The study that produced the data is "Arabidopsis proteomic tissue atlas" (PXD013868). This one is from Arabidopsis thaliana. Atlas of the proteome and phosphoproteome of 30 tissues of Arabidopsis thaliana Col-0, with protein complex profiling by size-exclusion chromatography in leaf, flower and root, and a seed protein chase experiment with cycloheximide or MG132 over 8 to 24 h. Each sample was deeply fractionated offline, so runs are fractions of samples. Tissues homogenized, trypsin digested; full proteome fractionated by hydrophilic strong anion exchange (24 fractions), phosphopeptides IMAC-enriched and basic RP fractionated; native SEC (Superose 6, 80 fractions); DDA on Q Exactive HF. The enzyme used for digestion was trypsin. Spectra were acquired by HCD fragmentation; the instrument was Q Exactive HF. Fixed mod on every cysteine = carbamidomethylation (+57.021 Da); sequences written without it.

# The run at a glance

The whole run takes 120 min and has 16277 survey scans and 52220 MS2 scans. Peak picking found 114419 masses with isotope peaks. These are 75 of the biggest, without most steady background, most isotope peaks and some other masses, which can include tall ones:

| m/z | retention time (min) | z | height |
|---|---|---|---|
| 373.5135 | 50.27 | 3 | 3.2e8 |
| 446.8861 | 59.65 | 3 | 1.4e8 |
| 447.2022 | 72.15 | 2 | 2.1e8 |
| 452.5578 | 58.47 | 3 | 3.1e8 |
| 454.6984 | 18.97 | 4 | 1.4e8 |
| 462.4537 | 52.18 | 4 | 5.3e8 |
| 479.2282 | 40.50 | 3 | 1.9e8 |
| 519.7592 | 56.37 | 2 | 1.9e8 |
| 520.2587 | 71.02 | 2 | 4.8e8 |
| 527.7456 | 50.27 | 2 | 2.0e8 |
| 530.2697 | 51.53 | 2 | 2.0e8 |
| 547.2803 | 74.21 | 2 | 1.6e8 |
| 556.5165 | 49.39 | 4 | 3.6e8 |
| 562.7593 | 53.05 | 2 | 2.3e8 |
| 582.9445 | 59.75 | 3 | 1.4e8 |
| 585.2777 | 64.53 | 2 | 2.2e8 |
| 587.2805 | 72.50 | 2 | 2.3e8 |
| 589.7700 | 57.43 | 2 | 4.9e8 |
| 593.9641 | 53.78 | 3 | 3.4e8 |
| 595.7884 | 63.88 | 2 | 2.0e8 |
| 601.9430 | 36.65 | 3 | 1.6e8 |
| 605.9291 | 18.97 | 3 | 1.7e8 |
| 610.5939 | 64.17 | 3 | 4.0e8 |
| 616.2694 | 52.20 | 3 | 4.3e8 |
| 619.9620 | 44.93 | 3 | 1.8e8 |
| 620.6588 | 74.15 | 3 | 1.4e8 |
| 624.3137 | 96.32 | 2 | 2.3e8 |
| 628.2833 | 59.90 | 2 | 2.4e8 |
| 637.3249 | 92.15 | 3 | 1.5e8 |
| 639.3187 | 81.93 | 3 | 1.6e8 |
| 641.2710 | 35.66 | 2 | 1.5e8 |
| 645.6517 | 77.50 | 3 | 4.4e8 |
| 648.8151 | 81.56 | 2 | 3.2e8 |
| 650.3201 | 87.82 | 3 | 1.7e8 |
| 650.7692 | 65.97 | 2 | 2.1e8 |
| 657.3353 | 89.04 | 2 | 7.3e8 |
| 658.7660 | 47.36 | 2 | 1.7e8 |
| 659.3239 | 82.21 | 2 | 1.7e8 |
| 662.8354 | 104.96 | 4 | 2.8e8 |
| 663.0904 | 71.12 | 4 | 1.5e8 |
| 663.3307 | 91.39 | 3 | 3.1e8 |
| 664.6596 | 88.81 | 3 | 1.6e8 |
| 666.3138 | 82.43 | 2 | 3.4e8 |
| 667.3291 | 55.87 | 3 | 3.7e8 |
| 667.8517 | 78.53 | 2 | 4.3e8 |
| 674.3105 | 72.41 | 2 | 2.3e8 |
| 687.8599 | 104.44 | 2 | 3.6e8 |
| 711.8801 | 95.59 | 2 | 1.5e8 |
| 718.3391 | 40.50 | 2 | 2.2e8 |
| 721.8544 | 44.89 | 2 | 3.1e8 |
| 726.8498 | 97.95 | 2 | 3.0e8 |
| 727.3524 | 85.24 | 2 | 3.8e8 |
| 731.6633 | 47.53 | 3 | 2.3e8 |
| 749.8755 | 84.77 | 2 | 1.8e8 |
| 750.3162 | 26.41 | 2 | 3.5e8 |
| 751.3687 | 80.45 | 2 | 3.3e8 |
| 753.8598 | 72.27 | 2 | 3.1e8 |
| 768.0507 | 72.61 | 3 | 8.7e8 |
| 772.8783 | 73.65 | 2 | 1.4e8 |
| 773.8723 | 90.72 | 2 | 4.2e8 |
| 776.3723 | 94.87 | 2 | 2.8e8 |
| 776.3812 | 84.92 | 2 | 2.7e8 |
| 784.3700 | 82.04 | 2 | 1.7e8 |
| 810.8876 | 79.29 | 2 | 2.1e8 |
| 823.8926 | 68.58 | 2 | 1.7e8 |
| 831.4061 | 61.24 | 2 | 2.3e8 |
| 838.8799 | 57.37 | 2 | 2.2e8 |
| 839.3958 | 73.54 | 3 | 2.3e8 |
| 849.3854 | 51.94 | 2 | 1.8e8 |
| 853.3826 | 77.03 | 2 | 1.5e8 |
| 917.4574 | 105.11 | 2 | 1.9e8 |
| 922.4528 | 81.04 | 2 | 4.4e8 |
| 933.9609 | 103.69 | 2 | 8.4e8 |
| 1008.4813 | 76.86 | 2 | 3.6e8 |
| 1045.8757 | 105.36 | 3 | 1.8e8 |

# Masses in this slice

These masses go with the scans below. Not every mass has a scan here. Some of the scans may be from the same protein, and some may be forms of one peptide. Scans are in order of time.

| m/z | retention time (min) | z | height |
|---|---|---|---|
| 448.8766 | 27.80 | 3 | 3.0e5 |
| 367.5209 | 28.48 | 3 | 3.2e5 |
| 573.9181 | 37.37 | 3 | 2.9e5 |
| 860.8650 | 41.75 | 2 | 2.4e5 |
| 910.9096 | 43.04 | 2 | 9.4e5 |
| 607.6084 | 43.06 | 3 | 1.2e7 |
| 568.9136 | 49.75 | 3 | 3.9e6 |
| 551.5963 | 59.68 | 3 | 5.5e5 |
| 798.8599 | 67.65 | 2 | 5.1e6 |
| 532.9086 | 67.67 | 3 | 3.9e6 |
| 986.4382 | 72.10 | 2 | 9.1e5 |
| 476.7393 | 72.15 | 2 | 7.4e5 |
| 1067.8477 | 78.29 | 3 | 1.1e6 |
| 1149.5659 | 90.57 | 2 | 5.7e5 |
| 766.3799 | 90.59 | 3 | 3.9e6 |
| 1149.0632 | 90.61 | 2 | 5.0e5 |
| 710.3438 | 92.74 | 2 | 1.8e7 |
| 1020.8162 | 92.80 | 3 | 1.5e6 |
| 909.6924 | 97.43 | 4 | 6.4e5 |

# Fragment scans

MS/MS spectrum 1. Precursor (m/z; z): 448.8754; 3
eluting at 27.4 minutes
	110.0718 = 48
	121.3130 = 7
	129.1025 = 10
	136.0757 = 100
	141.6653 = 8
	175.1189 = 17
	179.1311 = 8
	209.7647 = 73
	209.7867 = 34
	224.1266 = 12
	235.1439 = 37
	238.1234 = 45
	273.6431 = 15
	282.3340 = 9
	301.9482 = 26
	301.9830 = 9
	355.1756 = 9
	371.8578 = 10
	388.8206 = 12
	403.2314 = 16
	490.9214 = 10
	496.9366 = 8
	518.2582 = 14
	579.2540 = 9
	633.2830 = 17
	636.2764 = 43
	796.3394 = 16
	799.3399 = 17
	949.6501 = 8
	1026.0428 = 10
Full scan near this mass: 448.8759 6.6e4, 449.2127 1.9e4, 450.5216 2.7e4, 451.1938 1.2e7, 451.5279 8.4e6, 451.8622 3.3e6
Peptide call: HLSHAYGSMADR (prob. 0.90)
Explained peaks: y1+ (175.12); y5+ (579.25); y6+ (636.28); y7+ (799.34); b4++ (238.12); b5++ (273.64); b6++ (355.18); immonium H (110.07); immonium Y (136.08)

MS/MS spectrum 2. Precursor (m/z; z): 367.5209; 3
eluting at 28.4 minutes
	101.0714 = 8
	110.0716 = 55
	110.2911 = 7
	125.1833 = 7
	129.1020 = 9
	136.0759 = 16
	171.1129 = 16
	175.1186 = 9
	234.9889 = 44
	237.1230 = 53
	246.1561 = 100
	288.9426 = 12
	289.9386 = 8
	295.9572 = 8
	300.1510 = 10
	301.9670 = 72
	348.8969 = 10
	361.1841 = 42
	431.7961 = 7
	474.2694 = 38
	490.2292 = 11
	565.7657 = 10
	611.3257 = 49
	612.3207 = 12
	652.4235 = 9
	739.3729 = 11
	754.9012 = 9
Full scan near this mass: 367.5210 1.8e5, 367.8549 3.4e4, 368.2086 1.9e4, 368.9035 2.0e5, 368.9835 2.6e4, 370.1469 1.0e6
Peptide call: PTYQHIDAR (prob. 0.99)
Explained peaks: y1+ (175.12); y2+ (246.16); y3+ (361.18); y4+ (474.27); y5+ (611.33); b4+ (490.23); a2+ (171.11); immonium Q (101.07); immonium H (110.07); immonium Y (136.08)

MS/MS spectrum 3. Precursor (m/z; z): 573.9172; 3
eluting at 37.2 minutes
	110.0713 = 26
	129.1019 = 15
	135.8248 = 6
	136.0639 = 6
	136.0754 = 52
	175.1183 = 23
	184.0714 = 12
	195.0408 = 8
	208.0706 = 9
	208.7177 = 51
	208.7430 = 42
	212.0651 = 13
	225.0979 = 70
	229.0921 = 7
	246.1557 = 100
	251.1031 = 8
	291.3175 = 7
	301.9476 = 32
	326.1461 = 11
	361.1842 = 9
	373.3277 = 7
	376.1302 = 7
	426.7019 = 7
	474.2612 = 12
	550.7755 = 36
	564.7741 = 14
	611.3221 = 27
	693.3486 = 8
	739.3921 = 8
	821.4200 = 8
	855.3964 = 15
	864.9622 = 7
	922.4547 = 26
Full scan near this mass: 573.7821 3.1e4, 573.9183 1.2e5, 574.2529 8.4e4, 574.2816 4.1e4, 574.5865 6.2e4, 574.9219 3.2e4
Compared with scan 2, this peptide measures about 619.19 Da heavier. Shared peaks include that scan's y1+, y2+, y3+, y4+ and y5+.
Peptide call: NNM(+15.99)EDPTYQHIDAR (prob. 0.99)
Explained peaks: y1+ (175.12); y2+ (246.16); y3+ (361.18); y4+ (474.26); y5+ (611.32); y6+ (739.39); y9++ (550.78); b2+ (229.09); b3+ (376.13); b2-NH3+ (212.07); immonium H (110.07); immonium Y (136.08)

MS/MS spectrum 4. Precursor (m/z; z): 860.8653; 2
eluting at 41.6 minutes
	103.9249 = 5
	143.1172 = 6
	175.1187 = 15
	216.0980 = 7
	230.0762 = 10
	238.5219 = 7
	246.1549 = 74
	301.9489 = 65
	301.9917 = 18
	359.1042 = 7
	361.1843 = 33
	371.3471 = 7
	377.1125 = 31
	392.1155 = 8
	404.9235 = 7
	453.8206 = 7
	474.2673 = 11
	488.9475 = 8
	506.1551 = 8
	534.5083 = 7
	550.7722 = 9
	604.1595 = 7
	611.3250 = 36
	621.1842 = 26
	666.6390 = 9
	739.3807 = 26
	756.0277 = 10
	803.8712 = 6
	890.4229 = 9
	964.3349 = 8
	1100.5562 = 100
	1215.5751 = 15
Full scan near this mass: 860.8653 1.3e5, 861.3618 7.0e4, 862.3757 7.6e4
Relative to scan 3, this peptide measures about 0.99 Da heavier. Recurring here: scan 3's y1+, y2+, y3+, y4+, y5+, y6+ and y9++. Moved by the same mass: scan 3's b2+ to 230.08, b3+ to 377.11.
Peptide call: N(+0.98)NM(+15.99)EDPTYQHIDAR (prob. 0.65) / NN(+0.98)M(+15.99)EDPTYQHIDAR (prob. 0.30)
Localization is not certain.
Explained peaks, assuming the first: y1+ (175.12); y2+ (246.15); y3+ (361.18); y4+ (474.27); y5+ (611.33); y6+ (739.38); y9+ (1100.56); y9++ (550.77); y10+ (1215.58); b2+ (230.08); b3+ (377.11); b4+ (506.16); b5+ (621.18); b3-H2O+ (359.10); b5-NH3+ (604.16); b8-H2O+ (964.33)

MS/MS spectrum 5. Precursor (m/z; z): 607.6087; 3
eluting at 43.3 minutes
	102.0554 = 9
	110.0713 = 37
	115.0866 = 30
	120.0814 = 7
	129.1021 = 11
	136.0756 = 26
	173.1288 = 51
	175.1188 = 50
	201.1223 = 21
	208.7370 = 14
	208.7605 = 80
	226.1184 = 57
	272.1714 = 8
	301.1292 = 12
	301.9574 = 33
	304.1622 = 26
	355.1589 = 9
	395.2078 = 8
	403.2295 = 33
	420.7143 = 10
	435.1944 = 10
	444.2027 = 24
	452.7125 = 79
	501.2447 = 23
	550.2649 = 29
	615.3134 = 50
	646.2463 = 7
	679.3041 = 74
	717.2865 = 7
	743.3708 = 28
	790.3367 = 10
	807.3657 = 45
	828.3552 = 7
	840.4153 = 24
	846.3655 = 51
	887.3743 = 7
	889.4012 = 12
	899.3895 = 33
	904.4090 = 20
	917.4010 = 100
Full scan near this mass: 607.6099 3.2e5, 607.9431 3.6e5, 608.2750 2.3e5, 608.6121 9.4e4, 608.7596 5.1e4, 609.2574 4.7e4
Peptide call: SLYHTEDAPQEM(+15.99)VER (prob. 0.99)
Explained peaks: y1+ (175.12); y2+ (304.16); y3+ (403.23); y4+ (550.26); y5+ (679.30); y6+ (807.37); y7+ (904.41); y7++ (452.71); b2+ (201.12); b4+ (501.24); b7+ (846.37); b8+ (917.40); y5-CH4SO+ (615.31); y6-CH4SO+ (743.37); y6-NH3+ (790.34); y7-CH4SO+ (840.42); y7-CH4SO++ (420.71); y7-NH3++ (444.20); b7-H2O+ (828.36); b8-H2O+ (899.39); a2+ (173.13); a8+ (889.40); PQ internal (226.12); YH internal (301.13); PQE internal (355.16); immonium E (102.06); immonium H (110.07); immonium Y (136.08)

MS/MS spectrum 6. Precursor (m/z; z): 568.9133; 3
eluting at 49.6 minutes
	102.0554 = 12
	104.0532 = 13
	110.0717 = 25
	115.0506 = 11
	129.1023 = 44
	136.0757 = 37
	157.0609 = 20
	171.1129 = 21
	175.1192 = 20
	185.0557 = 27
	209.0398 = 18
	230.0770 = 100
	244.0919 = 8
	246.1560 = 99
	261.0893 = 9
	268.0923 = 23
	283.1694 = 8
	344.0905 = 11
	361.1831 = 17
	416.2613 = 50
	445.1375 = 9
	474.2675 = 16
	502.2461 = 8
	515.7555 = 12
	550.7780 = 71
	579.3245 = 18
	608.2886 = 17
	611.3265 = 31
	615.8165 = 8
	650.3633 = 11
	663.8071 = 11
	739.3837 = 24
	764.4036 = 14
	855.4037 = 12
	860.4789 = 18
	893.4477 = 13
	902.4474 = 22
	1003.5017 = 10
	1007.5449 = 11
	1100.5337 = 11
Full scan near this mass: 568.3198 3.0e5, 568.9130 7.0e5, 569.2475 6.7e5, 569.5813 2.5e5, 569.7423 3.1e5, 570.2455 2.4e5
Relative to scan 3, the neutral mass is about 15.01 Da lighter. The peaks in common include that scan's y1+, y2+, y3+, y4+, y5+, y6+ and y9++.
Peptide call: NN(+0.98)MEDPTYQHIDAR (prob. 0.65) / N(+0.98)NMEDPTYQHIDAR (prob. 0.30)
Localization is not certain.
Explained peaks, assuming the first: y1+ (175.12); y2+ (246.16); y3+ (361.18); y4+ (474.27); y5+ (611.33); y6+ (739.38); y7+ (902.45); y8+ (1003.50); y8++ (502.25); y9++ (550.78); y10++ (608.29); b2+ (230.08); y11-H2O++ (663.81); b3-NH3+ (344.09); ME internal (261.09); immonium E (102.06); immonium M (104.05); immonium H (110.07); immonium Y (136.08)

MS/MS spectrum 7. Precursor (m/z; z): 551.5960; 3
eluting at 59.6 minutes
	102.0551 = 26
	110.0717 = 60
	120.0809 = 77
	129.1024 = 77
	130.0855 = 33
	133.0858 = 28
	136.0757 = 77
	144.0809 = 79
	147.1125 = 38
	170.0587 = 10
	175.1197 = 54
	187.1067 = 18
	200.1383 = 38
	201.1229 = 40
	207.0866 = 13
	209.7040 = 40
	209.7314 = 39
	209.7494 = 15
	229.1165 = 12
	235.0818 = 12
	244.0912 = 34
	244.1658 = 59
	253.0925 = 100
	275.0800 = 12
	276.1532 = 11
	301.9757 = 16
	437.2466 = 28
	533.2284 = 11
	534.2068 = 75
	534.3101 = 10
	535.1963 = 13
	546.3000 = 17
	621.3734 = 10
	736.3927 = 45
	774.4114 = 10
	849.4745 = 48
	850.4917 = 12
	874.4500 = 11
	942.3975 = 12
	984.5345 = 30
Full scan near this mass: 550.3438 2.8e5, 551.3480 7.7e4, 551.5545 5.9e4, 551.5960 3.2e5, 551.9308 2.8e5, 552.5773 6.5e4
Peptide call: unidentified

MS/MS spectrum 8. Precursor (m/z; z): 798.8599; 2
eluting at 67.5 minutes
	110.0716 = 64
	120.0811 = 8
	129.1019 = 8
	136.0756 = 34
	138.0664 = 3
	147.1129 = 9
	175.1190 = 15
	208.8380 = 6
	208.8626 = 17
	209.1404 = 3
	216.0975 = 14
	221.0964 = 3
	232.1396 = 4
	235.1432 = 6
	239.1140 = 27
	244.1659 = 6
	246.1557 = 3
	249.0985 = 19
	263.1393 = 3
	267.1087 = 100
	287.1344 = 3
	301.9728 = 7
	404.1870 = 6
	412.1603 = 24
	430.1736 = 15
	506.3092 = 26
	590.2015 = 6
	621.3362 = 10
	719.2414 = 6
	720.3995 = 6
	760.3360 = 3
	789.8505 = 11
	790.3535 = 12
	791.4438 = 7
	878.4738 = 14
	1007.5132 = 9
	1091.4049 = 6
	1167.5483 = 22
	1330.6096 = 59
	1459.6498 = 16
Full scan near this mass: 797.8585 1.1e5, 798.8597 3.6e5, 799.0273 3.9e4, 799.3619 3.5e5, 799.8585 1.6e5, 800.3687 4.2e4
Peptide call: HEYCESAVDFIAR (prob. 0.99)
Explained peaks: y1+ (175.12); y2+ (246.16); y4+ (506.31); y5+ (621.34); y6+ (720.40); y7+ (791.44); y8+ (878.47); y9+ (1007.51); y10+ (1167.55); y11+ (1330.61); y12+ (1459.65); b2+ (267.11); b3+ (430.17); b4+ (590.20); b5+ (719.24); b9+ (1091.40); b2-H2O+ (249.10); b3-H2O+ (412.16); a2+ (239.11); precursor-H2O++ (789.85); precursor-NH3++ (790.35); immonium H (110.07); immonium F (120.08); immonium Y (136.08)

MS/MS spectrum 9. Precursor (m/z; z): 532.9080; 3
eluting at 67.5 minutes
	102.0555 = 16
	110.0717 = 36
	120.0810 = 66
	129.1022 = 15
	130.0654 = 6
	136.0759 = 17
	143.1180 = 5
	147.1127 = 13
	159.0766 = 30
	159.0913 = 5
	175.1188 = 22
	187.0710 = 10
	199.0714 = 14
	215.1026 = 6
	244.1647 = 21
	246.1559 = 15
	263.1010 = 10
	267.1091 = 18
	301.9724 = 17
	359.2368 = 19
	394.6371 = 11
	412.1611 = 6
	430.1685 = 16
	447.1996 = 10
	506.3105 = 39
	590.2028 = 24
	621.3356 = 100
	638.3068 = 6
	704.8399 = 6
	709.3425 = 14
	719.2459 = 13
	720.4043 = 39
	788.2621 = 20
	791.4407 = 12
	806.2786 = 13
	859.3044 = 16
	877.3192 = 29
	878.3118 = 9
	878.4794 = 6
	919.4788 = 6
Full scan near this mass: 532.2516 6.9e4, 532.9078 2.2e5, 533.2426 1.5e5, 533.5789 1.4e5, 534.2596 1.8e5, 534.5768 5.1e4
Same neutral mass as scan 8, in a different charge state and at about the same time. The peaks in common include scan 8's b5+, y1+, y2+, y4+, y5+, y6+, y7+ and y8+.
Peptide call: HEYCESAVDFIAR (prob. 0.99)
Explained peaks: y1+ (175.12); y2+ (246.16); y3+ (359.24); y4+ (506.31); y5+ (621.34); y6+ (720.40); y7+ (791.44); y8+ (878.48); b2+ (267.11); b3+ (430.17); b4+ (590.20); b5+ (719.25); b6+ (806.28); b7+ (877.32); b3-H2O+ (412.16); b6-H2O+ (788.26); b6-H2O++ (394.64); b7-H2O+ (859.30); SA internal (159.08); VD internal (215.10); DF internal (263.10); immonium E (102.06); immonium H (110.07); immonium F (120.08); immonium Y (136.08)

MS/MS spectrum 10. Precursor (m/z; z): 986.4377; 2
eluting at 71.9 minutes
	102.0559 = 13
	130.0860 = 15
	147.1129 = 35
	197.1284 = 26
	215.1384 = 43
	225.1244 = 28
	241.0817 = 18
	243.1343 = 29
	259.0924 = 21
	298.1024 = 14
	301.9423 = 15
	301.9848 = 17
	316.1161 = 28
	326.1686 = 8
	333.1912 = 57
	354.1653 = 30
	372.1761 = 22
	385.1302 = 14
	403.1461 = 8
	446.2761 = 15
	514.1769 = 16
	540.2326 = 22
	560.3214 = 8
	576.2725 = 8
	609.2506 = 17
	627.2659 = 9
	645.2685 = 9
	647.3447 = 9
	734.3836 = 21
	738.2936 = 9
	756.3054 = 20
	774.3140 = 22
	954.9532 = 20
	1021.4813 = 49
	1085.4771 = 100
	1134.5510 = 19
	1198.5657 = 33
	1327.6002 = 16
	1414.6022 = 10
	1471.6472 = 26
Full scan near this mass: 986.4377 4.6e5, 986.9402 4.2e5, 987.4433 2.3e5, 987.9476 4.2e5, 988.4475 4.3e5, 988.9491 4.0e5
Peptide call: EIEEGSEIGM(+15.99)M(+15.99)SSNLWK (prob. 0.99)
Explained peaks: y1+ (147.11); y2+ (333.19); y3+ (446.28); y4+ (560.32); y5+ (647.34); y6+ (734.38); y9+ (1085.48); y10+ (1198.57); y11+ (1327.60); y13+ (1471.65); b2+ (243.13); b3+ (372.18); b6+ (645.27); b7+ (774.31); y1-NH3+ (130.09); y9-CH4SO+ (1021.48); b2-H2O+ (225.12); b3-H2O+ (354.17); b5-H2O+ (540.23); b6-H2O+ (627.27); b7-H2O+ (756.31); a1+ (102.06); a2+ (215.14); EE-H2O internal (241.08); EE internal (259.09); EEG-H2O internal (298.10); EEG internal (316.12); EEGS internal (403.15)

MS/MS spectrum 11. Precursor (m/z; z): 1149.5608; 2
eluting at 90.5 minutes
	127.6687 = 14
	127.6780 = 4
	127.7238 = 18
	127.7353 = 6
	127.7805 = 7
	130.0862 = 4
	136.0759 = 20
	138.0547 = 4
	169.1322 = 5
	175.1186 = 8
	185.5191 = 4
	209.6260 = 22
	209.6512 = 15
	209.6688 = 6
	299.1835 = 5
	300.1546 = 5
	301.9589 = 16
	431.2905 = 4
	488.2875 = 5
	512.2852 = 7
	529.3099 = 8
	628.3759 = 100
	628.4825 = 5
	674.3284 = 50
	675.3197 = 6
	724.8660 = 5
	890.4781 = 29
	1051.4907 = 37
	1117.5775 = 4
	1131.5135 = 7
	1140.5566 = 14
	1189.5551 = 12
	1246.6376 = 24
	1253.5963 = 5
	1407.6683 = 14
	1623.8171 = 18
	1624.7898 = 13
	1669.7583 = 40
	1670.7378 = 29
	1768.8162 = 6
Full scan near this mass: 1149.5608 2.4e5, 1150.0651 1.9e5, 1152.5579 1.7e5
Peptide call: RAAPYDVYDQLDFDVPVGTR with an M+1 precursor (prob. 0.90)
Explained peaks: y1+ (175.12); y5+ (529.31); y6+ (628.38); y8+ (890.48); y11+ (1246.64); y14+ (1623.82); b3+ (299.18); b6+ (674.33); b9+ (1051.49); b12+ (1407.67); b14+ (1669.76); b15+ (1768.82); y5-NH3+ (512.29); precursor-NH3++ (1140.56); immonium Y (136.08)

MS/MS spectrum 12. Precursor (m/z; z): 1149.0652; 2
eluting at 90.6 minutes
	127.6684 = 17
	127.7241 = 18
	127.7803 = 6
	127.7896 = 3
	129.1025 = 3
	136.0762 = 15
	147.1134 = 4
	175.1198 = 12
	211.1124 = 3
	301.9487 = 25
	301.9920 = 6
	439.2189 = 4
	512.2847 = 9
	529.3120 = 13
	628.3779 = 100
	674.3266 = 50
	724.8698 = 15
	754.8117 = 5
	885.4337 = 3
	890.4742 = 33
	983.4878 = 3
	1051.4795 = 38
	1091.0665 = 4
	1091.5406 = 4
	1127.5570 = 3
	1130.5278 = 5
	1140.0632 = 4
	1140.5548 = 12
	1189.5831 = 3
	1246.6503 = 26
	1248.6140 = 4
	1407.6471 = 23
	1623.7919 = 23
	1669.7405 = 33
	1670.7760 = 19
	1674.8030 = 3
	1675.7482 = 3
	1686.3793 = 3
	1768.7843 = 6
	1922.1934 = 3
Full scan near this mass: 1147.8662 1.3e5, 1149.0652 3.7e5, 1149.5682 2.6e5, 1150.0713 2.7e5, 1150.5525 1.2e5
Peptide call: RAAPYDVYDQLDFDVPVGTR (prob. 0.90)
Explained peaks: y1+ (175.12); y5+ (529.31); y6+ (628.38); y8+ (890.47); y11+ (1246.65); y14+ (1623.79); b6+ (674.33); b9+ (1051.48); b12+ (1407.65); b14+ (1669.74); b15+ (1768.78); y5-NH3+ (512.28); precursor-H2O++ (1140.06); precursor-NH3++ (1140.55); immonium Y (136.08)

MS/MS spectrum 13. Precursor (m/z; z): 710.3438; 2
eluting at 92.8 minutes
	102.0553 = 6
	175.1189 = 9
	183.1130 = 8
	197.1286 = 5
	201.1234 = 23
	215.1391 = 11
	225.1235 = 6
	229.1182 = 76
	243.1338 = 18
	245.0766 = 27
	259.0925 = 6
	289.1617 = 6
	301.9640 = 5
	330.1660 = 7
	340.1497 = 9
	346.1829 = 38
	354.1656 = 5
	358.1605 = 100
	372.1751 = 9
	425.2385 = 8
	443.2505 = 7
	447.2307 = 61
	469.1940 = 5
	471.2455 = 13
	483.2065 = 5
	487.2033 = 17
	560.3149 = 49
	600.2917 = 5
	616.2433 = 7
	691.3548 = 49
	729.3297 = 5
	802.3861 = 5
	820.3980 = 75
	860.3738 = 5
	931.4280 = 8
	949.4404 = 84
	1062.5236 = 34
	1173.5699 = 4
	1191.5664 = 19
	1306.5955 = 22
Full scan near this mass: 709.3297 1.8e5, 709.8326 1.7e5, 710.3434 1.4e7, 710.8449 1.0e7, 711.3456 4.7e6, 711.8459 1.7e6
Peptide call: IDELEEMLTGNR (prob. 0.99)
Explained peaks: y1+ (175.12); y2+ (289.16); y3+ (346.18); y4+ (447.23); y5+ (560.31); y6+ (691.35); y7+ (820.40); y8+ (949.44); y9+ (1062.52); y10+ (1191.57); y11+ (1306.60); b2+ (229.12); b3+ (358.16); b4+ (471.25); b5+ (600.29); b6+ (729.33); b7+ (860.37); y7-H2O+ (802.39); y8-H2O+ (931.43); b3-H2O+ (340.15); a2+ (201.12); a3+ (330.17); a4+ (443.25); LT-H2O internal (197.13); LT internal (215.14); EL-H2O internal (225.12); EL internal (243.13); DE internal (245.08); EE internal (259.09); ELE-H2O internal (354.17); ELE internal (372.18); DELE internal (487.20); immonium E (102.06)

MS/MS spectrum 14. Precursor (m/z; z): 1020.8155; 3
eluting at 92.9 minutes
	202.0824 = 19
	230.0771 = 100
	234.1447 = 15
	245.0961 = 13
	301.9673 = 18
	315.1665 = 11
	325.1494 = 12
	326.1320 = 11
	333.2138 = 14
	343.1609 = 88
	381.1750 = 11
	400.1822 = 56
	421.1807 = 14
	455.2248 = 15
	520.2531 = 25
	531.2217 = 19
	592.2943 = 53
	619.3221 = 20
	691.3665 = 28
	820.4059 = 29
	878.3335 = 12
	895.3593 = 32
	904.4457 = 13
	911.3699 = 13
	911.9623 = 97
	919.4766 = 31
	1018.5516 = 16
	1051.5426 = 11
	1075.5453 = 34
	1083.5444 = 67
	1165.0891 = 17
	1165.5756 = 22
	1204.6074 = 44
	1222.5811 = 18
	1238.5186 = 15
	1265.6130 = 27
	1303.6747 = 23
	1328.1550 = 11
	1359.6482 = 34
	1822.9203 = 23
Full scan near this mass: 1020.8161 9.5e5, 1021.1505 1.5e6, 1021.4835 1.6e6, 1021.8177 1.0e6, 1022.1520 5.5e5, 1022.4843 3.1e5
Peptide call: NDLGMSNYPM(+15.99)VPGHEVVGEVVEVGSDVSK (prob. 0.99)
Explained peaks: y2+ (234.14); y3+ (333.21); y6+ (592.29); y7+ (691.37); y8+ (820.41); y9+ (919.48); y10+ (1018.55); y12+ (1204.61); y13+ (1303.67); y18+ (1822.92); y18++ (911.96); y21++ (1083.54); y22++ (1165.09); y24++ (1265.61); y26++ (1359.65); b2+ (230.08); b3+ (343.16); b4+ (400.18); b5+ (531.22); b8+ (895.36); b11+ (1238.52); y21-CH4SO++ (1051.54); b3-H2O+ (325.15); b3-NH3+ (326.13); b8-NH3+ (878.33); a2+ (202.08); a3+ (315.17); PM(+15.99) internal (245.10); PGHE internal (421.18); PGHEV internal (520.25); PGHEVV internal (619.32)

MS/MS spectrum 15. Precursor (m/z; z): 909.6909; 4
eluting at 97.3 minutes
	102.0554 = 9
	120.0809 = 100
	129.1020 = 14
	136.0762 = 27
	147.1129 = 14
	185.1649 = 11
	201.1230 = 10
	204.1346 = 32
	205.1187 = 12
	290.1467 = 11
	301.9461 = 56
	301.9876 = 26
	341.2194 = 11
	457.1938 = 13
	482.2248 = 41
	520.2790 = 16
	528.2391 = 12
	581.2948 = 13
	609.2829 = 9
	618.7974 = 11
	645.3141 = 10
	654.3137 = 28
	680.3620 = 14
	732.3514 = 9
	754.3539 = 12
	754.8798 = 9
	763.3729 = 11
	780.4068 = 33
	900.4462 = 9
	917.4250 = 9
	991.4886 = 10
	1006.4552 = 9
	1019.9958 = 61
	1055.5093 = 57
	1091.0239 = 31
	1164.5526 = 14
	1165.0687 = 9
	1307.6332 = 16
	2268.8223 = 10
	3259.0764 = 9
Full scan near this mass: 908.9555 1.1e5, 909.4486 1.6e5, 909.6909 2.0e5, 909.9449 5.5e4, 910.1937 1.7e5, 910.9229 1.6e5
Peptide call: TSLPHMLPTEEAFAAGCSALGIDNKDEVVVYDGK with an M+1 precursor (prob. 0.90)
Explained peaks: y1+ (147.11); y2+ (204.13); y4+ (482.22); y5+ (581.29); y6+ (680.36); y18++ (991.49); y19++ (1020.00); y20++ (1055.51); y21++ (1091.02); y22++ (1164.55); b7+ (780.41); b11++ (618.80); b12+ (1307.63); b12++ (654.31); b14++ (763.37); y1-H2O+ (129.10); b12-H2O++ (645.31); SL internal (201.12); PTEE internal (457.19); immonium E (102.06); immonium F (120.08); immonium Y (136.08)

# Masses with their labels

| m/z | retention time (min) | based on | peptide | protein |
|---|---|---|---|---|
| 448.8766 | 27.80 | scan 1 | HLSHAYGSMADR | SDP6 |
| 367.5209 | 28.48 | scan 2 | PTYQHIDAR | STR1 |
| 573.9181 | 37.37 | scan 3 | NNM(+15.99)EDPTYQHIDAR | STR1 |
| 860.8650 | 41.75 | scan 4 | N(+0.98)NM(+15.99)EDPTYQHIDAR (site uncertain) | STR1 |
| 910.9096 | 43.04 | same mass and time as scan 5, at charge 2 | SLYHTEDAPQEM(+15.99)VER | TIF3E1 |
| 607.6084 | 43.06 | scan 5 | SLYHTEDAPQEM(+15.99)VER | TIF3E1 |
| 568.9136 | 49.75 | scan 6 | NN(+0.98)MEDPTYQHIDAR (site uncertain) | STR1 |
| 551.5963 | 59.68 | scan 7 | unknown | - |
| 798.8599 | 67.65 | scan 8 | HEYCESAVDFIAR | SDP6 |
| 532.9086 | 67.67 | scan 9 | HEYCESAVDFIAR | SDP6 |
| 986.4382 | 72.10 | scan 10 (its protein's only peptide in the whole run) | EIEEGSEIGM(+15.99)M(+15.99)SSNLWK | UGT85A1 (rests on one peptide) |
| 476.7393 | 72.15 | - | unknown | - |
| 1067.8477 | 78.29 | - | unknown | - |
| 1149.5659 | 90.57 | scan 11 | RAAPYDVYDQLDFDVPVGTR with an M+1 precursor | NAD7 |
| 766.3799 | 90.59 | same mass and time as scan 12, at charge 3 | RAAPYDVYDQLDFDVPVGTR | NAD7 |
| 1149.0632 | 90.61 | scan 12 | RAAPYDVYDQLDFDVPVGTR | NAD7 |
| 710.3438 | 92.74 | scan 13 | IDELEEMLTGNR | NAD7 |
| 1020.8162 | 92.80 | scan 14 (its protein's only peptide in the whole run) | NDLGMSNYPM(+15.99)VPGHEVVGEVVEVGSDVSK | CAD5 (rests on one peptide) |
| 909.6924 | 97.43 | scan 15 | TSLPHMLPTEEAFAAGCSALGIDNKDEVVVYDGK with an M+1 precursor | STR1 |

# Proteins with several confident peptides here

- Scans 1, 8 and 9: 2 peptides of Glycerol-3-phosphate dehydrogenase SDP6, mitochondrial (SDP6, Q9SS48). These scans cover residues 513-524 and 555-567 of its 629 residues.
- Scans 2, 3, 4, 6 and 15: 3 peptides of Thiosulfate/3-mercaptopyruvate sulfurtransferase 1, mitochondrial (STR1, O64530). These scans cover residues 136-169 and 256-269 of its 379 residues.
- Scans 11, 12 and 13: 2 peptides of NADH dehydrogenase [ubiquinone] iron-sulfur protein 2 (NAD7, P93306). These scans cover residues 186-197 and 235-254 of its 394 residues.